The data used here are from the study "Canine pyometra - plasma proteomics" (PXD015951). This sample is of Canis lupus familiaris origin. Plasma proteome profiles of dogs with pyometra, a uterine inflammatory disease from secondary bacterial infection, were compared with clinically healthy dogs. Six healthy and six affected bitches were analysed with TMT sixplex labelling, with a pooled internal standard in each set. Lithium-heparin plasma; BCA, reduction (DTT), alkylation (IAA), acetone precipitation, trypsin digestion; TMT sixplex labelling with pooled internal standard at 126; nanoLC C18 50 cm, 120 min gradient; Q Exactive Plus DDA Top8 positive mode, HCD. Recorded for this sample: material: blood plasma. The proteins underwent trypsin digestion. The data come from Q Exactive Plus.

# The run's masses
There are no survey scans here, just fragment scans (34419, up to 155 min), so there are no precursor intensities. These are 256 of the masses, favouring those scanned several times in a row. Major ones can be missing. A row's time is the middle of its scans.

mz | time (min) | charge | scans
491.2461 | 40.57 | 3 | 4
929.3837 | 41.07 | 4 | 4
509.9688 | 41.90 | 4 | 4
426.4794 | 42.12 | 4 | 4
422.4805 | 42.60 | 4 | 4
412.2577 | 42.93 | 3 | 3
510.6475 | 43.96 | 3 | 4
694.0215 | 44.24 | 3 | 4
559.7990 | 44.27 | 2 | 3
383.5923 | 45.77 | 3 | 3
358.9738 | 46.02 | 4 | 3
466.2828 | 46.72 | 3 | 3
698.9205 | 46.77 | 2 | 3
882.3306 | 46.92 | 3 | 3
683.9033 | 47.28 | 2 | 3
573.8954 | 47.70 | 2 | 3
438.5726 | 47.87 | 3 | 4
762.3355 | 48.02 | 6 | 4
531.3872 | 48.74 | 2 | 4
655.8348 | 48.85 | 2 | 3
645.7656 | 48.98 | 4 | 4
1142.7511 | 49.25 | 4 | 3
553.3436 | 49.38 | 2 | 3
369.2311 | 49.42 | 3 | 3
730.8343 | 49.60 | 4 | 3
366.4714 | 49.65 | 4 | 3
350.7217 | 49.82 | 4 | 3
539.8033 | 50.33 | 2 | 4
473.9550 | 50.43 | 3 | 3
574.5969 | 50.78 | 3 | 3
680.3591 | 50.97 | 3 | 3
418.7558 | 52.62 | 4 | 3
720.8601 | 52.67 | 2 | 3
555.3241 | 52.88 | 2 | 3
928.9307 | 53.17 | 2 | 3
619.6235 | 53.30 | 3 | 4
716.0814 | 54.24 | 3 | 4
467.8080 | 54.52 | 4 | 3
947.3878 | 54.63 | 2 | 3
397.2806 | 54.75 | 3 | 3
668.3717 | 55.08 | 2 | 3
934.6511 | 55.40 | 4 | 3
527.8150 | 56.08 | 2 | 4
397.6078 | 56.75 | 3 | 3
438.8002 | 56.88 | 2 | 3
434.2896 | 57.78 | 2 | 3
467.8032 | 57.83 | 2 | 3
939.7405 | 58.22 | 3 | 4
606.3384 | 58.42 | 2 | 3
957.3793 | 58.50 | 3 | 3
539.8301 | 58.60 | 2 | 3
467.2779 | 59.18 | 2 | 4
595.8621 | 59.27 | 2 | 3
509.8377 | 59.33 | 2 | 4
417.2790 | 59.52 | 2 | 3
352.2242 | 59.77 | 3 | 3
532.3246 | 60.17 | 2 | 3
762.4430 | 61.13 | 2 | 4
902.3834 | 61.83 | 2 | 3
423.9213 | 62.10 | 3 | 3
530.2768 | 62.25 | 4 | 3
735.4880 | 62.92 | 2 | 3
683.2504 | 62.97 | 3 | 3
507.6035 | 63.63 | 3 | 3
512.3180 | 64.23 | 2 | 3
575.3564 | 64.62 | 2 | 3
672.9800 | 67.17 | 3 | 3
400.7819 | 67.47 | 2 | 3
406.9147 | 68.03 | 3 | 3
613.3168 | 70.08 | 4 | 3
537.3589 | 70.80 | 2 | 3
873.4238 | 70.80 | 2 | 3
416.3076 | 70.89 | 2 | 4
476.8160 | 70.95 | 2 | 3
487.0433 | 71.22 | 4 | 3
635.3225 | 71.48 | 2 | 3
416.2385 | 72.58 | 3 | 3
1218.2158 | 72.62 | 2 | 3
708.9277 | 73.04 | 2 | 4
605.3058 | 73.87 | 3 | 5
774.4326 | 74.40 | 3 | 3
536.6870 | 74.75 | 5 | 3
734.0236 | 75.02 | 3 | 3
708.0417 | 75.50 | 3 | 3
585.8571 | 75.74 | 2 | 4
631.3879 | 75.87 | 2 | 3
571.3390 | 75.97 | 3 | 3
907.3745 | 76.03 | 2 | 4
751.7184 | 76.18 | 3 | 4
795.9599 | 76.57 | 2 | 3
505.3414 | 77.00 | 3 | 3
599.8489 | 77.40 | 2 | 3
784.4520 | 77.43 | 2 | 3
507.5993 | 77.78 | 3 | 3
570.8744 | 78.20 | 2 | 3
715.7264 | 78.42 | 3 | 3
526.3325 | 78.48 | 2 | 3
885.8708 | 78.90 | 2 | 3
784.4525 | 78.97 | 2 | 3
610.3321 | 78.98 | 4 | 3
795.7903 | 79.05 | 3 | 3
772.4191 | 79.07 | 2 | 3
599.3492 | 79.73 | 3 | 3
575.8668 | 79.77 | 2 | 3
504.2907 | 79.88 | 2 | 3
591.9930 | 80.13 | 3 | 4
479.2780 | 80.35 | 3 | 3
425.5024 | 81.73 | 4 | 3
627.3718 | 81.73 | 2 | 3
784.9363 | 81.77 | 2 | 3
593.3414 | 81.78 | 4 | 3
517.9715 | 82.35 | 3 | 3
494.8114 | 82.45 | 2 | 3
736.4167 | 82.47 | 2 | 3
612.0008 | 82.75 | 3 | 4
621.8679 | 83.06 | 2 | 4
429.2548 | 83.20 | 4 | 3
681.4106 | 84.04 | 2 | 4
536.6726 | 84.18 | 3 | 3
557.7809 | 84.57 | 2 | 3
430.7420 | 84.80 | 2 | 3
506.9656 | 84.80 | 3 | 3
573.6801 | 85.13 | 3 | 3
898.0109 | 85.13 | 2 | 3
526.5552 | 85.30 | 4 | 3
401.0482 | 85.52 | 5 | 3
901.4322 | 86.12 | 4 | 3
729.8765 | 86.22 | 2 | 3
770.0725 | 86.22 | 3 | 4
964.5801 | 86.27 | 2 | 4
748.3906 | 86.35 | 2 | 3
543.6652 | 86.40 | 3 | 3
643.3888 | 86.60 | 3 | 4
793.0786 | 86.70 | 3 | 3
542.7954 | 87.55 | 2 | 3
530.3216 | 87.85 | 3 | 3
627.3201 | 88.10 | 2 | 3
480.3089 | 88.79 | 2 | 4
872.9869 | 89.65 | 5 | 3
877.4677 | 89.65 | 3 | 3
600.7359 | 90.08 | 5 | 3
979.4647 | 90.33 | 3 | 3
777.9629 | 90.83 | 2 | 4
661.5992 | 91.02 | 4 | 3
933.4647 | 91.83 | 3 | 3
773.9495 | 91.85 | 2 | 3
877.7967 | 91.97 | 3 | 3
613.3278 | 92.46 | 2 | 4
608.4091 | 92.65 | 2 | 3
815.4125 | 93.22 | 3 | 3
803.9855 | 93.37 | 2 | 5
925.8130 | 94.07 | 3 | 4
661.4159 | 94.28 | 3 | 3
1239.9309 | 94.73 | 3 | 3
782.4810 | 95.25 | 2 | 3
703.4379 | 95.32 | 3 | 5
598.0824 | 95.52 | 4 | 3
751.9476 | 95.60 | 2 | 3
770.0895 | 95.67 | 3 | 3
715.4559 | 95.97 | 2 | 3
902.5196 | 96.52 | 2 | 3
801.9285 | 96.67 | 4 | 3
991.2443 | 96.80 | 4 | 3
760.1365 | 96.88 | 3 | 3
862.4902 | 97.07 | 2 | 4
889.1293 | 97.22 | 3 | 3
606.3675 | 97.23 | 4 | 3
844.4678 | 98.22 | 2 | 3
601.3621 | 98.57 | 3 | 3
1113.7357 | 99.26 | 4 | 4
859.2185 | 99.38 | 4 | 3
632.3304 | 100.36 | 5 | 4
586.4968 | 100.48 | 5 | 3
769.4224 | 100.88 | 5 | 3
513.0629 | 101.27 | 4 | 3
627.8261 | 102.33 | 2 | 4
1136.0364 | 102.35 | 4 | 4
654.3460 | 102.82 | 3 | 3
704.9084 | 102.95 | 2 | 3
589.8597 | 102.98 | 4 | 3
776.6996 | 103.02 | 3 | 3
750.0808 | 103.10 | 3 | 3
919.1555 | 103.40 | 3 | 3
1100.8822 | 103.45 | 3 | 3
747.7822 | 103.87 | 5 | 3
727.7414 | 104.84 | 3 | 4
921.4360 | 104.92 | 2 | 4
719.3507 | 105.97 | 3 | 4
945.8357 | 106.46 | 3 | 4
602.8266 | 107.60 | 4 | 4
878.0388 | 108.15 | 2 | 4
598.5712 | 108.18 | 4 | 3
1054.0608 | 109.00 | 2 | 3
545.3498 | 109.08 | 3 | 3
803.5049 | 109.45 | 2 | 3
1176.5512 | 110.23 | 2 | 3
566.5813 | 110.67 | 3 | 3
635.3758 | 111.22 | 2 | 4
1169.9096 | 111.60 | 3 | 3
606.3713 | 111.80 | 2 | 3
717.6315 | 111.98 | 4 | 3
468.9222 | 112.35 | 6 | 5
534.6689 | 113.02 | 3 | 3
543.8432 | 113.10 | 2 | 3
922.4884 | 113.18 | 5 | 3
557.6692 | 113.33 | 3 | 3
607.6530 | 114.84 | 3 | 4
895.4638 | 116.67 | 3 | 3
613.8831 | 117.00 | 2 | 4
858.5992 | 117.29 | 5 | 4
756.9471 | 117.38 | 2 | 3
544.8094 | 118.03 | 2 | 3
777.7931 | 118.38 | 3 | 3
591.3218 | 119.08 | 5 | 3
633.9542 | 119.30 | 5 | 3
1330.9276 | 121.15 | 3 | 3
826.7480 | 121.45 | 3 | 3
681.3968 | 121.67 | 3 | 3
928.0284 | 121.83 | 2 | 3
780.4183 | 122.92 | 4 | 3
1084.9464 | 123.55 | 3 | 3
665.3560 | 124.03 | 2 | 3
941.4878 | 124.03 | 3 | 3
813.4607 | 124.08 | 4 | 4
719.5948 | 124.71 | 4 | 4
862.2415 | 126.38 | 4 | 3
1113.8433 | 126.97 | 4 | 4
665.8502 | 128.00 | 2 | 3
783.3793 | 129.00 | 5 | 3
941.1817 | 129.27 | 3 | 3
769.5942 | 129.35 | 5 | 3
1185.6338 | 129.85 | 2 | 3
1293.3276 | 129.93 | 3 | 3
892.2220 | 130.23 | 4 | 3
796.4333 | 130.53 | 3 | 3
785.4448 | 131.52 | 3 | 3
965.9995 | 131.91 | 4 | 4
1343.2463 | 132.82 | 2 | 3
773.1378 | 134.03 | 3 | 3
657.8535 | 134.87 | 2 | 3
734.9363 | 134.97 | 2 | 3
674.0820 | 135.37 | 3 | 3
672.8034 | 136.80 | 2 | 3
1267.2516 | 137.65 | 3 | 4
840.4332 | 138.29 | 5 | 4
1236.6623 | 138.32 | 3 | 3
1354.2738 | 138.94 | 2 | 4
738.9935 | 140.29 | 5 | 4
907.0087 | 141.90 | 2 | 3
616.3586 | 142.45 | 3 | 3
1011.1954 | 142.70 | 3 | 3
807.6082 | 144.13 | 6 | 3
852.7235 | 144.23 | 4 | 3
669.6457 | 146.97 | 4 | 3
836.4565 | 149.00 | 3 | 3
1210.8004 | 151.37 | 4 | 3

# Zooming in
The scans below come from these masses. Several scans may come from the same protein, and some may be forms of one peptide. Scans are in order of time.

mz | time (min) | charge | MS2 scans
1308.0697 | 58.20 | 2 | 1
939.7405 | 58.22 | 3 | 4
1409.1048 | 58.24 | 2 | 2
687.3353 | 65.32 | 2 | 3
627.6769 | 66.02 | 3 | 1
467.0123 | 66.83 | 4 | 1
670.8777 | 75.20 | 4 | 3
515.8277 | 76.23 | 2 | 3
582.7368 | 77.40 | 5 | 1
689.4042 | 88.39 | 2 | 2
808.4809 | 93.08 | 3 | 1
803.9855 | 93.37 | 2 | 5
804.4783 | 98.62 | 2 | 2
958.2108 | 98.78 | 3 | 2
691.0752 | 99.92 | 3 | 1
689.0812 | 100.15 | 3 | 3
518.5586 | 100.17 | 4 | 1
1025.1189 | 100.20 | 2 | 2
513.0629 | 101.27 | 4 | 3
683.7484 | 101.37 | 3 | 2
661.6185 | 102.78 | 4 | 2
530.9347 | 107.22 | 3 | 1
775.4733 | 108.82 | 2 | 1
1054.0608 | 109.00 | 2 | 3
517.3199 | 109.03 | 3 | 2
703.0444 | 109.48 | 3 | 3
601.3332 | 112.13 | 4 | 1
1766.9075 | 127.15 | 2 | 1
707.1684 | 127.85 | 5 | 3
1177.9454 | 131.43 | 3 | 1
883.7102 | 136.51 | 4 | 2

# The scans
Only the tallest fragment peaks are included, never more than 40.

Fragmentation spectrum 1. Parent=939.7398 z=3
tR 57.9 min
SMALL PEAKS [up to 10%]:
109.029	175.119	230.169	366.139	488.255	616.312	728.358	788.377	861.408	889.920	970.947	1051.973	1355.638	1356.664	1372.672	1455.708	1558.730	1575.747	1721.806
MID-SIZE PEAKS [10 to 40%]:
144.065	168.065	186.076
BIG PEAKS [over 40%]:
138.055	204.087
Assigned peaks: y1 +R (175.119); b2 +(tmt)-EE (488.255); b3 +Q (616.312); oxonium HexNAc fragment (138.055); oxonium HexNAc fragment (144.065); oxonium HexNAc-2H2O (168.065); oxonium HexNAc-H2O (186.076); oxonium HexNAc (204.087); oxonium HexHexNAc (366.139); Y1^2+ (788.377); Y1+Fuc^2+ (861.408); Y2^2+ (889.920); Y3^2+ (970.947); Y4^2+ (1051.973); Y0 (1372.672); Y1 (1575.747); Y1+Fuc (1721.806); whole tag (230.169)
Putative peptide: (tmt)-EEQFN(HexNAc4Hex3Fuc1)GTYR 90%

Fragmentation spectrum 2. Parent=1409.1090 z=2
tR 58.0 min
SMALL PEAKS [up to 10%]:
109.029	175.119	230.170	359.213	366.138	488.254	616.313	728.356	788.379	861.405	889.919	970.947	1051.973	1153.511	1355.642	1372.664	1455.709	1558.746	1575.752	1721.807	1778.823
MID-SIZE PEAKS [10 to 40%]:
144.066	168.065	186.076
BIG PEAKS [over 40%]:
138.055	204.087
Assigned peaks: y1 +R (175.119); b1 +(tmt)-E (359.213); b2 +E (488.254); b3 +Q (616.313); oxonium HexNAc fragment (138.055); oxonium HexNAc fragment (144.066); oxonium HexNAc-2H2O (168.065); oxonium HexNAc-H2O (186.076); oxonium HexNAc (204.087); oxonium HexHexNAc (366.138); Y1^2+ (788.379); Y1+Fuc^2+ (861.405); Y2^2+ (889.919); Y3^2+ (970.947); Y4^2+ (1051.973); Y0 (1372.664); Y1 (1575.752); Y1+Fuc (1721.807); Y2 (1778.823); whole tag (230.170)
Putative peptide: (tmt)-EEQFN(HexNAc4Hex3Fuc1)GTYR 90%

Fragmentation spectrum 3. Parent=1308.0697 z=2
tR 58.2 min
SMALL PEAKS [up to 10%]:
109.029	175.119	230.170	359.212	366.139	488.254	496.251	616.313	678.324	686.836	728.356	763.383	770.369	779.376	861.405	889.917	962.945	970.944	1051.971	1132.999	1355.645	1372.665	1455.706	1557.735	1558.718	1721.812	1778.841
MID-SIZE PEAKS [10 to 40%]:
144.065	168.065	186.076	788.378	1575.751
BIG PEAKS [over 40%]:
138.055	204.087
Assigned peaks: y1 +R (175.119); y4 +GTY (496.251); b1 +(tmt)-E (359.212); b2 +E (488.254); b3 +Q (616.313); b4 +F (763.383); oxonium HexNAc fragment (138.055); oxonium HexNAc fragment (144.065); oxonium HexNAc-2H2O (168.065); oxonium HexNAc-H2O (186.076); oxonium HexNAc (204.087); oxonium HexHexNAc (366.139); Y0^2+ (686.836); Y1^2+ (788.378); Y1+Fuc^2+ (861.405); Y2^2+ (889.917); Y2+Fuc^2+ (962.945); Y3^2+ (970.944); Y4^2+ (1051.971); Y5^2+ (1132.999); Y0 (1372.665); Y1 (1575.751); Y1+Fuc (1721.812); Y2 (1778.841); whole tag (230.170)
Putative peptide: (tmt)-EEQFN(HexNAc3Hex3Fuc1)GTYR isolated at M+1 90%

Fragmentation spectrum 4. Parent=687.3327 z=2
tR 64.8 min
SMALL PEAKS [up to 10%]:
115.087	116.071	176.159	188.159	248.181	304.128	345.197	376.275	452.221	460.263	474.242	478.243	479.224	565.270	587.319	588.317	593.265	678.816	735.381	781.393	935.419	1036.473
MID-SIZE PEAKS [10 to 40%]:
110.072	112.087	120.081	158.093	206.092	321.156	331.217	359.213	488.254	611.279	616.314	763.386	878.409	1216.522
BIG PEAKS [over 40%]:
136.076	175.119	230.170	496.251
Assigned peaks: y1 +R (175.119); y4 +GTY (496.251); y5 +N(deam) (611.279); b1 +(tmt)-E (359.213); b2 +E (488.254); b3 +Q (616.314); b4 +F (763.386); b5 +N(deam) (878.409); b7 +GT (1036.473); y1-17 (158.093); y2-17 (321.156); y4-18 (478.243); y4-17 (479.224); y5-18 (593.265); a1 (331.217); a2 (460.263); a3 (588.317); parent-17^2+ (678.816); immonium R-17 (112.087); immonium F (120.081); immonium Y (136.076); whole tag (230.170)
Putative peptide: (tmt)-EEQFN(deam)GTYR 99%

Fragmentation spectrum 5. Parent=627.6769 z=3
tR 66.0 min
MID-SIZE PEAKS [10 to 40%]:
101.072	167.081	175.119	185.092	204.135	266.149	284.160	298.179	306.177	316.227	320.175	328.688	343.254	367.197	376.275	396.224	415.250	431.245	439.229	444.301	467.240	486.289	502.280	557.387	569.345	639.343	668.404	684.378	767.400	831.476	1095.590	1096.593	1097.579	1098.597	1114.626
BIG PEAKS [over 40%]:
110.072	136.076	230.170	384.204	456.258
Assigned peaks: y1 +R (175.119); y4 +PPS (456.258); y5 +L (569.345); y6 +V (668.404); y7 +Y (831.476); y10 +PSV (1114.626); b2 +(tmt)-GQ (415.250); b3 +A (486.289); b4 +H(ox) (639.343); b4^2+ (320.175); b5 +Q (767.400); b5^2+ (384.204); y4-17 (439.229); b7-18^2+ (467.240); internal-PS-18 (167.081); internal-PS (185.092); internal-PSV-18 (266.149); internal-PSV (284.160); immonium Q (101.072); immonium H (110.072); immonium Y (136.076); whole tag (230.170)
Putative peptide: (tmt)-GQAH(ox)QPSVYVLPPSR 70%; something else 30%

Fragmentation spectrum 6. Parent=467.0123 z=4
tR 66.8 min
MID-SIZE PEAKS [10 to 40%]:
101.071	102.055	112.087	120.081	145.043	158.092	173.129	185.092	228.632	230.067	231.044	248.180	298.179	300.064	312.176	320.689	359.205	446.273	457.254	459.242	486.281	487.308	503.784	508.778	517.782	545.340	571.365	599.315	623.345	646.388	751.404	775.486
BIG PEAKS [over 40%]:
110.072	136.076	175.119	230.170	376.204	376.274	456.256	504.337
Assigned peaks: y1 +R (175.119); y3 +PS (359.205); y4 +P (456.256); y4^2+ (228.632); b4 (623.345); b4^2+ (312.176); b5 +Q (751.404); b5^2+ (376.204); b8^2+ +PSV (517.782); b9^2+ +Y (599.315); y1-17 (158.092); b7-18^2+ (459.242); b8-18^2+ (508.778); internal-PS (185.092); immonium Q (101.071); immonium H (110.072); immonium R-17 (112.087); immonium Y (136.076); whole tag (230.170)
Putative peptide: (tmt)-GQAHQPSVYVLPPSR 99%

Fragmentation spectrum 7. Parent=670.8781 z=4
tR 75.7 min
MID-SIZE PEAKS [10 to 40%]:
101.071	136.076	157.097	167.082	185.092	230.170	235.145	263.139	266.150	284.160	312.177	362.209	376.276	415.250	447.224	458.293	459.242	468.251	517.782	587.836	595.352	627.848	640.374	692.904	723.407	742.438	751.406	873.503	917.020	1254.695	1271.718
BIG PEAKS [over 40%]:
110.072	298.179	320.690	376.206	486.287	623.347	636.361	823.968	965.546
Against scan 6, this peptide measures about 815.46 Da heavier. Recurring here: scan 6's b4, b4^2+, b5, b5^2+ and b8^2+. Shifted by that mass, divided by the ion's charge: scan 6's y4 to 1271.718 (y9 here), y4^2+ to 636.361 (y9^2+ here).
Assigned peaks: y1 +K(tmt) (376.276); y8^2+ (587.836); y9 +P (1271.718); y9^2+ (636.361); y10^2+ +L (692.904); y11^2+ +V (742.438); y12^2+ +Y (823.968); y13^2+ +V (873.503); y14^2+ +S (917.020); y15^2+ +P (965.546); b2 +(tmt)-GQ (415.250); b3 +A (486.287); b4 +H (623.347); b4^2+ (312.177); b5 +Q (751.406); b5^2+ (376.206); b7^2+ +PS (468.251); b8^2+ +V (517.782); y9-17 (1254.695); y9-17^2+ (627.848); b7-18^2+ (459.242); a3 (458.293); a4 (595.352); a5 (723.407); internal-PS-28 (157.097); internal-PS-18 (167.082); internal-PS (185.092); internal-VY-28 (235.145); internal-VY (263.139); internal-PSV-18 (266.150); internal-PSV (284.160); internal-VYV (362.209); internal-PSVY (447.224); immonium Q (101.071); immonium H (110.072); immonium Y (136.076); whole tag (230.170)
Putative peptide: (tmt)-GQAHQPSVYVLPPSREELSK(tmt) 99%

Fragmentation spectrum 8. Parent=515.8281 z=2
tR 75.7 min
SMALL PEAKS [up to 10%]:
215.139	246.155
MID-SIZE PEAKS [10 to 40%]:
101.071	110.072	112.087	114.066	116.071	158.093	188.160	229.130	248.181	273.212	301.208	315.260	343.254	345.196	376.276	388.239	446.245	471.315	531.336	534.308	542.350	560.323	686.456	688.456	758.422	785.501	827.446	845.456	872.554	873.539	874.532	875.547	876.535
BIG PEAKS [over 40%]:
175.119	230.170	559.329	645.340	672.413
Assigned peaks: y1 +R (175.119); y2 +A (246.155); y6 (686.456); b1 +(tmt)-D (345.196); b2 +T (446.245); b3 +L (559.329); b4 +L (672.413); b5 +I (785.501); y1-17 (158.093); y2-17 (229.130); a3 (531.336); immonium R-17 (112.087); whole tag (230.170)
Putative peptide: (tmt)-DTLLIAR 99%

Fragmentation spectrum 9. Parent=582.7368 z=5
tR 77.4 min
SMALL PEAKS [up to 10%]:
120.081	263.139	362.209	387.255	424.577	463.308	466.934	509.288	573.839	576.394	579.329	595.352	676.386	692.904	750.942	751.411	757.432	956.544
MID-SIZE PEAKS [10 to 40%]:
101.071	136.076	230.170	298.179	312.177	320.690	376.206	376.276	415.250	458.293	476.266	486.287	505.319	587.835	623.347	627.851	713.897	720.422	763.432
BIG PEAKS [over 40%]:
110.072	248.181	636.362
Assigned peaks: y1 +K(tmt) (376.276); y2 +S (463.308); y3 +L (576.394); y8^2+ (587.835); y9^2+ +P (636.362); y9^3+ (424.577); y10^2+ +L (692.904); y9-17^2+ (627.851); y15-18^2+ (956.544); internal-VYV (362.209); immonium Q (101.071); immonium H (110.072); immonium Y (136.076); whole tag (230.170)
Putative peptide: (tmt)-ARGQAHQPSVYVLPPSREELSK(tmt) isolated at M+2 60%; something else 40%

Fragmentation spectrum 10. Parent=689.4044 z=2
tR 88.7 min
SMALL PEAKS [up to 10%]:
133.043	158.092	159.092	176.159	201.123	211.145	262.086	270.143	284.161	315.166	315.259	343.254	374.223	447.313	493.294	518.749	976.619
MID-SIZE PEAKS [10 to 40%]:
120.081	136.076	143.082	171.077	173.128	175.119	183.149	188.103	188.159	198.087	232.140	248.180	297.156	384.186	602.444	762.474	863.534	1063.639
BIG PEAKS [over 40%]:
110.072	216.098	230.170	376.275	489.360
Assigned peaks: y1 +K(tmt) (376.275); y2 +I (489.360); y3 +L (602.444); y4 +C(cam) (762.474); y7 +SLT (1063.639); b2 +NT (216.098); b3 +V (315.166); b2-18 (198.087); b3-18 (297.156); b4-18 (384.186); a2 (188.103); internal-TV-28 (173.128); internal-TV (201.123); internal-TC(cam) (262.086); immonium C(cam) (133.043); whole tag (230.170)
Putative peptide: NTVSLTC(cam)LIK(tmt) 99%

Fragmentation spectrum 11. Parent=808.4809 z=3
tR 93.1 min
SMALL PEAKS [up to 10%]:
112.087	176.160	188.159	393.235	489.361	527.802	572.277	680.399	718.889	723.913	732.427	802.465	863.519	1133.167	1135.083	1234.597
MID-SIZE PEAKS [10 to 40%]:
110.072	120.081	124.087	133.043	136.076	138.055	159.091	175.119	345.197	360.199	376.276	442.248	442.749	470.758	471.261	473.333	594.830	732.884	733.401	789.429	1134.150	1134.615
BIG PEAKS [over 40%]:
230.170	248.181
Assigned peaks: y1 +K(tmt) (376.276); y2 +I (489.361); y5 +TC(cam)L (863.519); b8^2+ (680.399); b9^2+ +S (723.913); parent-17^3+ (802.465); immonium C(cam) (133.043); whole tag (230.170)
Putative peptide: (tmt)-EELSK(tmt)NTVSLTC(cam)LIK(tmt) isolated at M+1 85%; something else 15%

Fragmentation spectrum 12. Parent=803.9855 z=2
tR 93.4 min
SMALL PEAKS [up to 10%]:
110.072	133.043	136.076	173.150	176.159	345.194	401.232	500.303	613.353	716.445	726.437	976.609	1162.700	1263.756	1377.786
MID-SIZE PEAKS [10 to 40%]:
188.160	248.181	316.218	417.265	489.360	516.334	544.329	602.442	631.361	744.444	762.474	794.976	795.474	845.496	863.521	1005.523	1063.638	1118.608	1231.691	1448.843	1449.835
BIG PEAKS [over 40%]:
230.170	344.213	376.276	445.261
Against scan 10, the neutral mass is about 229.16 Da heavier. Shared peaks include that scan's y1, y2, y3, y4 and y7. Moved by the same mass: scan 10's b2 to 445.261, b3 to 544.329.
Assigned peaks: y1 +K(tmt) (376.276); y2 +I (489.360); y3 +L (602.442); y4 +C(cam) (762.474); y5 +T (863.521); y6 +L (976.609); y7 +S (1063.638); y8 +V (1162.700); y9 +T (1263.756); b1 +(tmt)-N (344.213); b2 +T (445.261); b3 +V (544.329); b4 +S (631.361); b5 +L (744.444); b6 +T (845.496); b7 +C(cam) (1005.523); b8 +L (1118.608); b9 +I (1231.691); b4-18 (613.353); b5-18 (726.437); a1 (316.218); a2 (417.265); a3 (516.334); a5 (716.445); parent-18^2+ (794.976); parent-17^2+ (795.474); immonium C(cam) (133.043); whole tag (230.170)
Putative peptide: (tmt)-NTVSLTC(cam)LIK(tmt) 99%

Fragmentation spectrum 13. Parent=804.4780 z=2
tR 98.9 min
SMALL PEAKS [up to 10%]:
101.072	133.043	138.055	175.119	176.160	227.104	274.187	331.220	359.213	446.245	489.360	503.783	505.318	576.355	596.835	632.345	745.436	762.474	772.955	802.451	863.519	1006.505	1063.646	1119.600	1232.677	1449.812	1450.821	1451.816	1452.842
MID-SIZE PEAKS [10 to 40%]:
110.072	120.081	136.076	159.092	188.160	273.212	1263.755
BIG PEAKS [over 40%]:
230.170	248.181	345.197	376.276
Against scan 12, the neutral mass is about 0.98 Da heavier. Shared peaks include scan 12's y1, y2, y4, y5, y7 and y9. Moved by the same mass: that scan's b1 to 345.197, b2 to 446.245, b4 to 632.345, b5 to 745.436, b7 to 1006.505.
Assigned peaks: y1 +K(tmt) (376.276); y2 +I (489.360); y4 +C(cam)L (762.474); y5 +T (863.519); y7 +SL (1063.646); y9 +TV (1263.755); b1 +(tmt)-N(deam) (345.197); b2 +T (446.245); b4 +VS (632.345); b5 +L (745.436); b7 +TC(cam) (1006.505); b8 +L (1119.600); b9 +I (1232.677); immonium C(cam) (133.043); whole tag (230.170)
Putative peptide: (tmt)-N(deam)TVSLTC(cam)LIK(tmt) 99%

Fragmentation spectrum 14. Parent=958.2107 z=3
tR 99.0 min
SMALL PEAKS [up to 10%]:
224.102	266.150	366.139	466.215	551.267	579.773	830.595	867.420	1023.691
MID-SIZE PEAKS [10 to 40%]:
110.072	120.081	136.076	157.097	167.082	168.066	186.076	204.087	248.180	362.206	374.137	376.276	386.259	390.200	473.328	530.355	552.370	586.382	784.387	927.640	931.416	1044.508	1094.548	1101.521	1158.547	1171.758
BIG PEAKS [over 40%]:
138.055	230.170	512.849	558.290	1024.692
Assigned peaks: y1 +K(tmt) (376.276); y2 +P (473.328); y4 +PK(tmt) (927.640); y5 +P (1024.692); y5^2+ (512.849); y6 +F (1171.758); y6^2+ (586.382); b1 +(tmt)-C(cam) (390.200); b3 +PA (558.290); b5 +PE (784.387); b6 +M(ox) (931.416); b7 +L (1044.508); b8 +G (1101.521); b9 +G (1158.547); b6-64 (867.420); b9-64 (1094.548); a1 (362.206); internal-PAP (266.150); internal-PEM(ox) (374.137); internal-PPK(tmt) (552.370); immonium F (120.081); whole tag (230.170)
Putative peptide: (tmt)-C(cam)PAPEM(ox)LGGPSVFIFPPK(tmt)PK(tmt) 99%

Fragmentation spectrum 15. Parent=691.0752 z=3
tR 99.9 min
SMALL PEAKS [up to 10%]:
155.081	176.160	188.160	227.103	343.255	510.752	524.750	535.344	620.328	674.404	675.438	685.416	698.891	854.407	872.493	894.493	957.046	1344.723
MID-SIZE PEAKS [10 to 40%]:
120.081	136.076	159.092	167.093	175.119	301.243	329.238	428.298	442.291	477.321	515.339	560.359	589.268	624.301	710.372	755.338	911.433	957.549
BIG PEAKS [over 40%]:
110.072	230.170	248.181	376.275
Assigned peaks: y1 +K(tmt) (376.275); y3 +WL (675.438); y9 (1344.723); b1 +(tmt)-V (329.238); b3 +VS (515.339); b11^2+ (698.891); a1 (301.243); immonium H (110.072); immonium W (159.092); whole tag (230.170)
Putative peptide: (tmt)-VVSVLPIGHQDWLK(tmt) + a sodium ion in place of a proton (+21.982 Da) (site open) 40%; something else 60%

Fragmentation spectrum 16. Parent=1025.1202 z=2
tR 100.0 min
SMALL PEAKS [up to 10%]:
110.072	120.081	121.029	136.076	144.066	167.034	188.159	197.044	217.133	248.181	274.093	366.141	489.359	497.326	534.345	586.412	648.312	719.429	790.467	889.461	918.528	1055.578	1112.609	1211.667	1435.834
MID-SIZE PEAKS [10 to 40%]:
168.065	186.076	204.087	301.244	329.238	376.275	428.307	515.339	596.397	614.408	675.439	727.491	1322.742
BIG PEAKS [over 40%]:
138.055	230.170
Assigned peaks: y1 +K(tmt) (376.275); y2 +L (489.359); y3 +W (675.439); y4 +D (790.467); y5 +Q (918.528); y6 +H (1055.578); y7 +G (1112.609); y9 +PI (1322.742); y10 +L (1435.834); b1 +(tmt)-V (329.238); b2 +V (428.307); b3 +S (515.339); b4 +V (614.408); b5 +L (727.491); b3-18 (497.326); b4-18 (596.397); a1 (301.244); a4 (586.412); internal-PIGHQD (648.312); immonium H (110.072); whole tag (230.170)
Putative peptide: (tmt)-VVSVLPIGHQDWLK(tmt) 99%

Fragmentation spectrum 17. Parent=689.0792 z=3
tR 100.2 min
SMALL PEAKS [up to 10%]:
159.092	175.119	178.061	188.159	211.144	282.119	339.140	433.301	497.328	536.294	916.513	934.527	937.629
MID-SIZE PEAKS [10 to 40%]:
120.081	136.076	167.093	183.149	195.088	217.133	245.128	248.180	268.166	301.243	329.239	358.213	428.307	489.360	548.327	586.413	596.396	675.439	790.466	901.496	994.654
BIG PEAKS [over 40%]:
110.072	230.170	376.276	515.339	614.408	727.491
Compared with scan 16, this peptide measures about 15.99 Da heavier. Recurring here: scan 16's b2, b3, b4, b5, y1, y2, y3 and y4.
Assigned peaks: y1 +K(tmt) (376.276); y2 +L (489.360); y3 +W (675.439); y4 +D (790.466); y6^2+ +H(ox)Q (536.294); b1 +(tmt)-V (329.239); b2 +V (428.307); b3 +S (515.339); b4 +V (614.408); b5 +L (727.491); b7 +PI (937.629); b8 +G (994.654); y5-17 (901.496); b3-18 (497.328); b4-18 (596.396); a1 (301.243); a4 (586.413); internal-LP-28 (183.149); internal-LP (211.144); internal-PIG (268.166); internal-H(ox)Q (282.119); internal-GH(ox)Q (339.140); immonium H (110.072); immonium W (159.092); whole tag (230.170)
Putative peptide: (tmt)-VVSVLPIGH(ox)QDWLK(tmt) 70%; something else 30%

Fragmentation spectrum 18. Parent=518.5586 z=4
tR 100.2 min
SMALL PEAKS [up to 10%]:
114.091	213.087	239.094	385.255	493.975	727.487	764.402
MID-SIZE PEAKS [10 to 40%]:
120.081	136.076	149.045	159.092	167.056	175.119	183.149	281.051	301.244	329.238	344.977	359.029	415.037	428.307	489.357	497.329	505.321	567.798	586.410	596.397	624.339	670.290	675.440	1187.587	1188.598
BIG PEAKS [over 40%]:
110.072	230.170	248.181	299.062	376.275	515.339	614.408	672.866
Compared with scan 16, the neutral mass is about 21.98 Da heavier. Recurring here: that scan's b1, b2, b3, b4, b5, y1, y2 and y3.
Assigned peaks: y1 +K(tmt) (376.275); y2 +L (489.357); y3 +W (675.440); y7^2+ (567.798); y8^2+ +I (624.339); y9^2+ +P (672.866); b1 +(tmt)-V (329.238); b2 +V (428.307); b3 +S (515.339); b4 +V (614.408); b5 +L (727.487); b3-18 (497.329); b4-18 (596.397); a1 (301.244); a4 (586.410); internal-PIGHQD(na) (670.290); immonium H (110.072); immonium W (159.092); whole tag (230.170)
Putative peptide: (tmt)-VVSVLPIGHQDWLK(tmt), carrying a sodium ion in place of a proton (+21.982 Da) at an undetermined site 90%

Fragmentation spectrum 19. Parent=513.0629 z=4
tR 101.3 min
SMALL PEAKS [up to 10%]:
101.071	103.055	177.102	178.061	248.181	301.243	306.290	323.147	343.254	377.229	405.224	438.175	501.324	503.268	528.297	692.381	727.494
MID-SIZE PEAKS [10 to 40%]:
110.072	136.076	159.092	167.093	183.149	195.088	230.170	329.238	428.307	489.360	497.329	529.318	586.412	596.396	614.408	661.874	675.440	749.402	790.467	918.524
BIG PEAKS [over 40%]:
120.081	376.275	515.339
The same neutral mass as scan 16, at another charge. The peaks in common include that scan's b3, b4, b5, y1, y2, y3, y4 and y5.
Assigned peaks: y1 +K(tmt) (376.275); y2 +L (489.360); y3 +W (675.440); y4 +D (790.467); y5 +Q (918.524); y6^2+ +H (528.297); y9^2+ +PIG (661.874); b1 +(tmt)-V (329.238); b2 +V (428.307); b3 +S (515.339); b4 +V (614.408); b5 +L (727.494); b3-18 (497.329); b4-18 (596.396); a1 (301.243); a4 (586.412); internal-GH-28 (167.093); internal-GH (195.088); internal-GHQ (323.147); internal-PIGH (405.224); internal-GHQD (438.175); immonium Q (101.071); immonium H (110.072); immonium W (159.092); whole tag (230.170)
Putative peptide: (tmt)-VVSVLPIGHQDWLK(tmt) 99%

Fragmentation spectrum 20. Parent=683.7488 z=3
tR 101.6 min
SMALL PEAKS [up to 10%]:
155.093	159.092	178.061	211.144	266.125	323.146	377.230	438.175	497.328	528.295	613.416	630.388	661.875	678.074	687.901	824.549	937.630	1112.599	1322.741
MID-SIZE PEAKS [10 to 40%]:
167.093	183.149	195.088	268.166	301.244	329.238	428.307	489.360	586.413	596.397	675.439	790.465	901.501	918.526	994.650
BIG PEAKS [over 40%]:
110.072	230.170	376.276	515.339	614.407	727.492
Same neutral mass as scan 16, at another charge, but 2 min later. Recurring here: that scan's b5, y1, y2, y3, y4, y5, y7 and y9.
Assigned peaks: y1 +K(tmt) (376.276); y2 +L (489.360); y3 +W (675.439); y4 +D (790.465); y5 +Q (918.526); y6^2+ +H (528.295); y7 +G (1112.599); y9 +PI (1322.741); y9^2+ (661.875); b1 +(tmt)-V (329.238); b2 +V (428.307); b3 +S (515.339); b4 +V (614.407); b5 +L (727.492); b6 +P (824.549); b7 +I (937.630); b8 +G (994.650); b10^2+ +HQ (630.388); b11^2+ +D (687.901); y5-17 (901.501); b3-18 (497.328); b4-18 (596.397); a1 (301.244); a4 (586.413); parent-17^3+ (678.074); internal-GH-28 (167.093); internal-LP-28 (183.149); internal-GH (195.088); internal-LP (211.144); internal-HQ (266.125); internal-PIG (268.166); internal-GHQ (323.146); internal-GHQD (438.175); immonium H (110.072); immonium W (159.092); whole tag (230.170)
Putative peptide: (tmt)-VVSVLPIGHQDWLK(tmt) 99%

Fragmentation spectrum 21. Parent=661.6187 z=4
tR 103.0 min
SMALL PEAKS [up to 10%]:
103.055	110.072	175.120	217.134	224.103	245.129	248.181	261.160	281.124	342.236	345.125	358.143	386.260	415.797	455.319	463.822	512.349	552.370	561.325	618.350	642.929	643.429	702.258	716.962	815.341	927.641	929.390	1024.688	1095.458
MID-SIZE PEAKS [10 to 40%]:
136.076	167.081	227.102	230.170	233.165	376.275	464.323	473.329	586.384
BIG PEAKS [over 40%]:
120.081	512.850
Compared with scan 14, this peptide measures about 229.16 Da lighter. The peaks in common include scan 14's y1, y2, y4, y5, y5^2+ and y6^2+. Shifted by that mass: that scan's b6 to 702.258, b7 to 815.341, b9 to 929.390.
Assigned peaks: y1 +K(tmt) (376.275); y2 +P (473.329); y3^2+ +K(tmt) (415.797); y4 +P (927.641); y4^2+ (464.323); y5 +P (1024.688); y5^2+ (512.850); y5^3+ (342.236); y6^2+ +F (586.384); y7^2+ +I (642.929); b3 +C(cam)P(ox)A (345.125); b6 +PEM (702.258); b7 +L (815.341); b9 +GG (929.390); y2-18 (455.319); b11-18 (1095.458); internal-FP-28 (217.134); internal-PE (227.102); internal-FI-28 (233.165); internal-FP (245.129); internal-FI (261.160); internal-PEM (358.143); internal-PPK(tmt) (552.370); immonium F (120.081); whole tag (230.170); y7^2+ M+1 (643.429)
Putative peptide: C(cam)P(ox)APEMLGGPSVFIFPPK(tmt)PK(tmt) 50%; C(cam)PAPEM(ox)LGGPSVFIFPPK(tmt)PK(tmt) 40%; C(cam)PAP(ox)EMLGGPSVFIFPPK(tmt)PK(tmt) 5%
The doubt is over which residue is modified.

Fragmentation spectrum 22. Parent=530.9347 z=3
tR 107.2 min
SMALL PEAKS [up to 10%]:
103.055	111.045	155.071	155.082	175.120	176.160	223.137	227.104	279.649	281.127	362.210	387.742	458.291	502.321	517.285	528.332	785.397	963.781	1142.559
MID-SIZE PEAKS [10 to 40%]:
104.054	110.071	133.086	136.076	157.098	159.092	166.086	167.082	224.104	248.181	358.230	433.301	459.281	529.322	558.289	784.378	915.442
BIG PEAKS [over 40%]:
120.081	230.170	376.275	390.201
Relative to scan 14, the neutral mass is about 1281.83 Da lighter. Shared peaks include that scan's b1, b3 and b5.
Assigned peaks: y1 +F (166.086); b1 +(tmt)-C(cam) (390.201); b3 +PA (558.289); b5 +PE (784.378); b6 +M (915.442); b9 +LGG (1142.559); a1 (362.210); immonium M (104.054); immonium F (120.081); whole tag (230.170)
Putative peptide: (tmt)-C(cam)PAPEMLGGPSVF 99%

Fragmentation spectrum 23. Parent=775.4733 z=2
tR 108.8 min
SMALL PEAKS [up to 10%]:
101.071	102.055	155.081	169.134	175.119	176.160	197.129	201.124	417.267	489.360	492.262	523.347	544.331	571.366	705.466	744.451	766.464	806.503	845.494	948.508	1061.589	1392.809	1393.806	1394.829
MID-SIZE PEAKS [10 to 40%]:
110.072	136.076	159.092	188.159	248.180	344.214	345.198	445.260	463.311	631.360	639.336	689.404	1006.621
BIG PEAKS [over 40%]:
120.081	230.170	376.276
Compared with scan 12, this peptide measures about 57.02 Da lighter. The peaks in common include that scan's b1, b2, b3, b4, b5, b6, y1 and y2. Shifted by that mass: scan 12's b7 to 948.508, b8 to 1061.589, y5 to 806.503, y7 to 1006.621.
Assigned peaks: y1 +K(tmt) (376.276); y2 +I (489.360); y5 +TCL (806.503); y7 +SL (1006.621); b1 +(tmt)-N (344.214); b2 +T (445.260); b3 +V (544.331); b4 +S (631.360); b5 +L (744.451); b6 +T (845.494); b7 +C (948.508); b8 +L (1061.589); a2 (417.267); parent-18^2+ (766.464); whole tag (230.170)
Putative peptide: (tmt)-NTVSLTCLIK(tmt) 99%

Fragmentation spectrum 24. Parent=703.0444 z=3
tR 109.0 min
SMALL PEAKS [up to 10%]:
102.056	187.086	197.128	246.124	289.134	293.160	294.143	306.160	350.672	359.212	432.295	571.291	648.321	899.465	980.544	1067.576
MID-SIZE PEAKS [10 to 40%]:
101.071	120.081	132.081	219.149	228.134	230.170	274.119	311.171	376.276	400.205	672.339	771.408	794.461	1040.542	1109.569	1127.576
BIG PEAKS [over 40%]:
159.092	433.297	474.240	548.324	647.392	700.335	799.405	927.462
Assigned peaks: y1 +K(tmt) (376.276); y2 +G (433.297); y3 +D (548.324); y4 +V (647.392); y5 +F (794.461); y6 +W (980.544); y7 +S (1067.576); b1 +(tmt)-E (359.212); b2 +D (474.240); b3 +P (571.291); b4 +E (700.335); b5 +V (799.405); b6 +Q (927.462); b7 +I (1040.542); b8 +S (1127.576); b8-18 (1109.569); a4 (672.339); a5 (771.408); a6 (899.465); internal-VQ (228.134); internal-SW-28 (246.124); internal-SW (274.119); immonium Q (101.071); immonium E (102.056); immonium F (120.081); immonium W (159.092); whole tag (230.170)
Putative peptide: (tmt)-EDPEVQISWFVDGK(tmt) 99%

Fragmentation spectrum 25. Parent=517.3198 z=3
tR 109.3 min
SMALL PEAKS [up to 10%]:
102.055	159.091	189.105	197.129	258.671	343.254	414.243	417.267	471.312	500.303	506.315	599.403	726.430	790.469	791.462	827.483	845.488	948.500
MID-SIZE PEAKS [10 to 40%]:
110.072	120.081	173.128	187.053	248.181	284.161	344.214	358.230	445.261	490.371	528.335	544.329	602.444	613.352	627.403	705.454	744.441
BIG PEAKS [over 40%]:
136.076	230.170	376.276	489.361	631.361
Same neutral mass as scan 23, at another charge and at about the same time. Shared peaks include scan 23's b2, b3, b4, b5, b6, b7, y1 and y2.
Assigned peaks: y1 +K(tmt) (376.276); y2 +I (489.361); y3 +L (602.444); y4 +C (705.454); b1 +(tmt)-N (344.214); b2 +T (445.261); b3 +V (544.329); b4 +S (631.361); b5 +L (744.441); b6 +T (845.488); b7 +C (948.500); b4-18 (613.352); b5-18 (726.430); b6-18 (827.483); a2 (417.267); whole tag (230.170)
Putative peptide: (tmt)-NTVSLTCLIK(tmt) 99%

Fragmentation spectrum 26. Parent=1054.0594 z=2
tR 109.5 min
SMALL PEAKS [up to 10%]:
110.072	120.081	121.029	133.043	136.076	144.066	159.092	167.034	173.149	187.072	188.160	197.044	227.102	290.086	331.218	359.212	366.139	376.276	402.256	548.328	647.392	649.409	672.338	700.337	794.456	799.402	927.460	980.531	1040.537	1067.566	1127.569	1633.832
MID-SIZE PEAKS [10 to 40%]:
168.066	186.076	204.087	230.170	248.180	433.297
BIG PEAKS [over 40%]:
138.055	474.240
The same neutral mass as scan 24, in a different charge state. The peaks in common include that scan's b8, y1, y2, y3, y4, y5, y6 and y7.
Assigned peaks: y1 +K(tmt) (376.276); y2 +G (433.297); y3 +D (548.328); y4 +V (647.392); y5 +F (794.456); y6 +W (980.531); y7 +S (1067.566); b1 +(tmt)-E (359.212); b2 +D (474.240); b4 +PE (700.337); b5 +V (799.402); b6 +Q (927.460); b7 +I (1040.537); b8 +S (1127.569); a1 (331.218); a4 (672.338); immonium F (120.081); immonium W (159.092); whole tag (230.170)
Putative peptide: (tmt)-EDPEVQISWFVDGK(tmt) 99%

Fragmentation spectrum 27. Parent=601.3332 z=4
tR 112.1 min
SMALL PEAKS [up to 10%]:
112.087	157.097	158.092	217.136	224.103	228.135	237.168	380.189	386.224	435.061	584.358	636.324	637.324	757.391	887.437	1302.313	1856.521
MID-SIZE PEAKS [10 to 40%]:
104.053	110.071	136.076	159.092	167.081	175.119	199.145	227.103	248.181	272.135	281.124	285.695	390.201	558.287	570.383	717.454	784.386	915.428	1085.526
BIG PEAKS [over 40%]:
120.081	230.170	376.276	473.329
Relative to scan 22, the neutral mass is about 811.52 Da heavier. The peaks in common include scan 22's b1, b3, b5 and b6.
Assigned peaks: y1 +K(tmt) (376.276); y2 +P (473.329); y2^2+ (237.168); y3 +P (570.383); y3^2+ (285.695); y4 +F (717.454); b1 +(tmt)-C(cam) (390.201); b3 +PA (558.287); b5 +PE (784.386); b6 +M (915.428); b8 +LG (1085.526); a6 (887.437); internal-PE (227.103); internal-LGG (228.135); immonium M (104.053); immonium F (120.081); whole tag (230.170)
Putative peptide: (tmt)-C(cam)PAPEMLGGPSVFIFPPK(tmt) 99%

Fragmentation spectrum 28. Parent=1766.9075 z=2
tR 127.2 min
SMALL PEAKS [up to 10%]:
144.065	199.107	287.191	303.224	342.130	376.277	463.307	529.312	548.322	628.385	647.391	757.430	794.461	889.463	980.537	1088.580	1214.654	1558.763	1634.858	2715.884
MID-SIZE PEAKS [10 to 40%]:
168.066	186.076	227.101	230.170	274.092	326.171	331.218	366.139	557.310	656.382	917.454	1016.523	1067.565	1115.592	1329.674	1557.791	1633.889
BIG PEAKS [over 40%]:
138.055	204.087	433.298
Assigned peaks: y1 +K(tmt) (376.277); y2 +G (433.298); y3 +D (548.322); y4 +V (647.391); y5 +F (794.461); y6 +W (980.537); y7 +S (1067.565); y12 (1633.889); b1 +(tmt)-T (331.218); b3 +PE (557.310); b4 +V (656.382); b5 +T (757.430); b6 +C(cam) (917.454); b7 +V (1016.523); b8 +V (1115.592); b9 +V (1214.654); b10 +D (1329.674); b12 +LD (1557.791); a1 (303.224); a3 (529.312); a4 (628.385); a6 (889.463); internal-PE-28 (199.107); internal-PE (227.101); internal-PEV (326.171); internal-DPE (342.130); whole tag (230.170)
Putative peptide: (tmt)-TPEVTC(cam)VVVDLDPEDPEVQISWFVDGK(tmt) isolated at M+1 98%

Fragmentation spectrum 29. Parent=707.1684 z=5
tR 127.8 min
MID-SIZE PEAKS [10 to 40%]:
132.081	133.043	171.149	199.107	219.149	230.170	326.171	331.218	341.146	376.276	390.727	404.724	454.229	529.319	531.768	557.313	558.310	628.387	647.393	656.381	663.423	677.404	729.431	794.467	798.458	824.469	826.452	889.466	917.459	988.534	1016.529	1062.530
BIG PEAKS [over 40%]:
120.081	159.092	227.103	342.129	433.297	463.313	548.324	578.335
Relative to scan 24, this peptide measures about 1424.69 Da heavier. Shared peaks include scan 24's y1, y2, y3, y4 and y5.
Assigned peaks: y1 +K(tmt) (376.276); y2 +G (433.297); y3 +D (548.324); y4 +V (647.393); y5 +F (794.467); b1 +(tmt)-T (331.218); b3 +PE (557.313); b4 +V (656.381); b6 +TC(cam) (917.459); b7 +V (1016.529); a3 (529.319); a4 (628.387); a6 (889.466); a7 (988.534); internal-PE-28 (199.107); internal-PE (227.103); internal-PEV (326.171); internal-DPE (342.129); internal-PEVQ (454.229); immonium F (120.081); immonium C(cam) (133.043); immonium W (159.092); whole tag (230.170)
Putative peptide: (tmt)-TPEVTC(cam)VVVDLDPEDPEVQISWFVDGK(tmt) 90%

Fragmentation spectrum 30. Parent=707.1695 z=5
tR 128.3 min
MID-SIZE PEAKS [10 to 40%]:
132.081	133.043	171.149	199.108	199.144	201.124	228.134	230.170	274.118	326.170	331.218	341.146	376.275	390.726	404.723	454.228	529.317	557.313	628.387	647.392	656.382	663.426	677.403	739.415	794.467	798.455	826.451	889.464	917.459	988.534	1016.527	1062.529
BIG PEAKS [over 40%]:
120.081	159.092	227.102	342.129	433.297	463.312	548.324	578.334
The same precursor as scan 29. Recurring here: that scan's b4, b6, b7, y1, y2, y3, y4 and y5.
Assigned peaks: y1 +K(tmt) (376.275); y2 +G (433.297); y3 +D (548.324); y4 +V (647.392); y5 +F (794.467); b1 +(tmt)-T (331.218); b3 +PE (557.313); b4 +V (656.382); b6 +TC(cam) (917.459); b7 +V (1016.527); b5-18 (739.415); a3 (529.317); a4 (628.387); a6 (889.464); a7 (988.534); internal-VV-28 (171.149); internal-PE-28 (199.108); internal-VV (199.144); internal-VT (201.124); internal-PE (227.102); internal-VQ (228.134); internal-SW (274.118); internal-PEV (326.170); internal-DPE (342.129); internal-PEVQ (454.228); immonium F (120.081); immonium C(cam) (133.043); immonium W (159.092); whole tag (230.170)
Putative peptide: (tmt)-TPEVTC(cam)VVVDLDPEDPEVQISWFVDGK(tmt) 90%

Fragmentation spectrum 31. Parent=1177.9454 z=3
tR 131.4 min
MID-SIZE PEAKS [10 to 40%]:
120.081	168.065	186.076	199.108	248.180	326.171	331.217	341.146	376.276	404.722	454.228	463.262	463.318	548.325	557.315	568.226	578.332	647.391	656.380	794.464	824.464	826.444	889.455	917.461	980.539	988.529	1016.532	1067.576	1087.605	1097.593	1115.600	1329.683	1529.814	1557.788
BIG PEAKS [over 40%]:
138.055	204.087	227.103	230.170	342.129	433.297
Same neutral mass as scan 30, at another charge, but 3 min later. Recurring here: scan 30's b4, b6, b7, y1, y2, y3, y4 and y5.
Assigned peaks: y1 +K(tmt) (376.276); y2 +G (433.297); y3 +D (548.325); y4 +V (647.391); y5 +F (794.464); y6 +W (980.539); y7 +S (1067.576); b1 +(tmt)-T (331.217); b3 +PE (557.315); b4 +V (656.380); b6 +TC(cam) (917.461); b7 +V (1016.532); b8 +V (1115.600); b10 +VD (1329.683); b12 +LD (1557.788); b8-18 (1097.593); a7 (988.529); a8 (1087.605); a12 (1529.814); internal-PEV (326.171); internal-DPE (342.129); internal-PEVQ (454.228); internal-PEDPE (568.226); immonium F (120.081); whole tag (230.170)
Putative peptide: (tmt)-TPEVTC(cam)VVVDLDPEDPEVQISWFVDGK(tmt) 99%

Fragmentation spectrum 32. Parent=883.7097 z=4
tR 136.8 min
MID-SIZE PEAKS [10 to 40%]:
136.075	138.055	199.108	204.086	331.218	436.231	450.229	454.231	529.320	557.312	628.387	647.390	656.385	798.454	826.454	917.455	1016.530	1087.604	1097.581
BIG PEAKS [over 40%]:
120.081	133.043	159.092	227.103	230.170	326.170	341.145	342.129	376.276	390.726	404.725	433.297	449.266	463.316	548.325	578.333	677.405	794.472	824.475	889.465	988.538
Same neutral mass as scan 30, in a different charge state, but 8 min later. Recurring here: that scan's b3, b4, b6, b7, y1, y2, y3 and y4.
Assigned peaks: y1 +K(tmt) (376.276); y2 +G (433.297); y3 +D (548.325); y4 +V (647.390); b1 +(tmt)-T (331.218); b3 +PE (557.312); b4 +V (656.385); b6 +TC(cam) (917.455); b7 +V (1016.530); b8-18 (1097.581); a3 (529.320); a4 (628.387); a6 (889.465); a7 (988.538); internal-PEV (326.170); internal-DPE (342.129); internal-PEVQ (454.231); immonium F (120.081); immonium C(cam) (133.043); immonium W (159.092); whole tag (230.170)
Putative peptide: (tmt)-TPEVTC(cam)VVVDLDPEDPEVQISWFVDGK(tmt) 90%

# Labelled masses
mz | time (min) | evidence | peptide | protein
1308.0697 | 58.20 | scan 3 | (tmt)-EEQFN(HexNAc3Hex3Fuc1)GTYR isolated at M+1 | Ig-like domain-containing protein (A0A8C0Q6U1)
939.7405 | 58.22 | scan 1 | (tmt)-EEQFN(HexNAc4Hex3Fuc1)GTYR | Ig-like domain-containing protein (A0A8C0Q6U1)
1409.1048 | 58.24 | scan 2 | (tmt)-EEQFN(HexNAc4Hex3Fuc1)GTYR | Ig-like domain-containing protein (A0A8C0Q6U1)
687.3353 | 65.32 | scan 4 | (tmt)-EEQFN(deam)GTYR | Ig-like domain-containing protein (A0A8C0Q6U1)
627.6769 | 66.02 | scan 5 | (tmt)-GQAH(ox)QPSVYVLPPSR (uncertain) | Ig-like domain-containing protein (A0A8C0Q6U1), if the peptide is right
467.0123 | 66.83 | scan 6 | (tmt)-GQAHQPSVYVLPPSR | Ig-like domain-containing protein (A0A8C0Q6U1)
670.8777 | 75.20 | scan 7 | (tmt)-GQAHQPSVYVLPPSREELSK(tmt) | Ig-like domain-containing protein (A0A8C0Q6U1)
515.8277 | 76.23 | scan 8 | (tmt)-DTLLIAR | Ig-like domain-containing protein (A0A8C0Q6U1)
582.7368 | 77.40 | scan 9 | (tmt)-ARGQAHQPSVYVLPPSREELSK(tmt) isolated at M+2 (uncertain) | Ig-like domain-containing protein (A0A8C0Q6U1), if the peptide is right
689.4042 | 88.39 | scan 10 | NTVSLTC(cam)LIK(tmt) | Ig-like domain-containing protein (A0A8C0Q6U1)
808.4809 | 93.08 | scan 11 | (tmt)-EELSK(tmt)NTVSLTC(cam)LIK(tmt) isolated at M+1 | Ig-like domain-containing protein (A0A8C0Q6U1)
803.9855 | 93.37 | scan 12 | (tmt)-NTVSLTC(cam)LIK(tmt) | Ig-like domain-containing protein (A0A8C0Q6U1)
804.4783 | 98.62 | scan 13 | (tmt)-N(deam)TVSLTC(cam)LIK(tmt) | Ig-like domain-containing protein (A0A8C0Q6U1)
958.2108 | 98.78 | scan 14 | (tmt)-C(cam)PAPEM(ox)LGGPSVFIFPPK(tmt)PK(tmt) | Ig-like domain-containing protein (A0A8C0Q6U1)
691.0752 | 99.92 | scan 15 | (tmt)-VVSVLPIGHQDWLK(tmt) plus a sodium ion in place of a proton (+21.982 Da), site not determined (only a guess) | Ig-like domain-containing protein (A0A8C0Q6U1), if the peptide is right
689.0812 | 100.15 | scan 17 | (tmt)-VVSVLPIGH(ox)QDWLK(tmt) (uncertain) | Ig-like domain-containing protein (A0A8C0Q6U1), if the peptide is right
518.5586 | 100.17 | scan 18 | (tmt)-VVSVLPIGHQDWLK(tmt) + a sodium ion in place of a proton (+21.982 Da) (site open) | Ig-like domain-containing protein (A0A8C0Q6U1)
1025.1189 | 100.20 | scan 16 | (tmt)-VVSVLPIGHQDWLK(tmt) | Ig-like domain-containing protein (A0A8C0Q6U1)
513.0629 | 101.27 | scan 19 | (tmt)-VVSVLPIGHQDWLK(tmt) | Ig-like domain-containing protein (A0A8C0Q6U1)
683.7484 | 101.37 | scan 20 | (tmt)-VVSVLPIGHQDWLK(tmt) | Ig-like domain-containing protein (A0A8C0Q6U1)
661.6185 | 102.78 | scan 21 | C(cam)P(ox)APEMLGGPSVFIFPPK(tmt)PK(tmt) (site uncertain) | Ig-like domain-containing protein (A0A8C0Q6U1)
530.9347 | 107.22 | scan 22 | (tmt)-C(cam)PAPEMLGGPSVF | Ig-like domain-containing protein (A0A8C0Q6U1)
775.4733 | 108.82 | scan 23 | (tmt)-NTVSLTCLIK(tmt) | Ig-like domain-containing protein (A0A8C0Q6U1)
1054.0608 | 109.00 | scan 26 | (tmt)-EDPEVQISWFVDGK(tmt) | Ig-like domain-containing protein (A0A8C0Q6U1)
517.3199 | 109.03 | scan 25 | (tmt)-NTVSLTCLIK(tmt) | Ig-like domain-containing protein (A0A8C0Q6U1)
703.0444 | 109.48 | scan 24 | (tmt)-EDPEVQISWFVDGK(tmt) | Ig-like domain-containing protein (A0A8C0Q6U1)
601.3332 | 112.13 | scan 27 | (tmt)-C(cam)PAPEMLGGPSVFIFPPK(tmt) | Ig-like domain-containing protein (A0A8C0Q6U1)
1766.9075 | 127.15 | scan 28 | (tmt)-TPEVTC(cam)VVVDLDPEDPEVQISWFVDGK(tmt) isolated at M+1 | Ig-like domain-containing protein (A0A8C0Q6U1)
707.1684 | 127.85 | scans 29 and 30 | (tmt)-TPEVTC(cam)VVVDLDPEDPEVQISWFVDGK(tmt) | Ig-like domain-containing protein (A0A8C0Q6U1)
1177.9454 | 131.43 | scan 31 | (tmt)-TPEVTC(cam)VVVDLDPEDPEVQISWFVDGK(tmt) | Ig-like domain-containing protein (A0A8C0Q6U1)
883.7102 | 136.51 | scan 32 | (tmt)-TPEVTC(cam)VVVDLDPEDPEVQISWFVDGK(tmt) | Ig-like domain-containing protein (A0A8C0Q6U1)

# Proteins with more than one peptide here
- Scans 1, 2, 3, 4, 6, 7, 8, 10, 11, 12, 13, 14, 16, 18, 19, 20, 21, 22, 23, 24, 25, 26, 27, 28, 29, 30, 31 and 32: 12 peptides of Ig-like domain-containing protein (A0A8C0Q6U1). These scans cover residues 253-306, 317-339 and 365-394 of its 473 residues. Scans 5, 9, 15 and 17 may belong here too.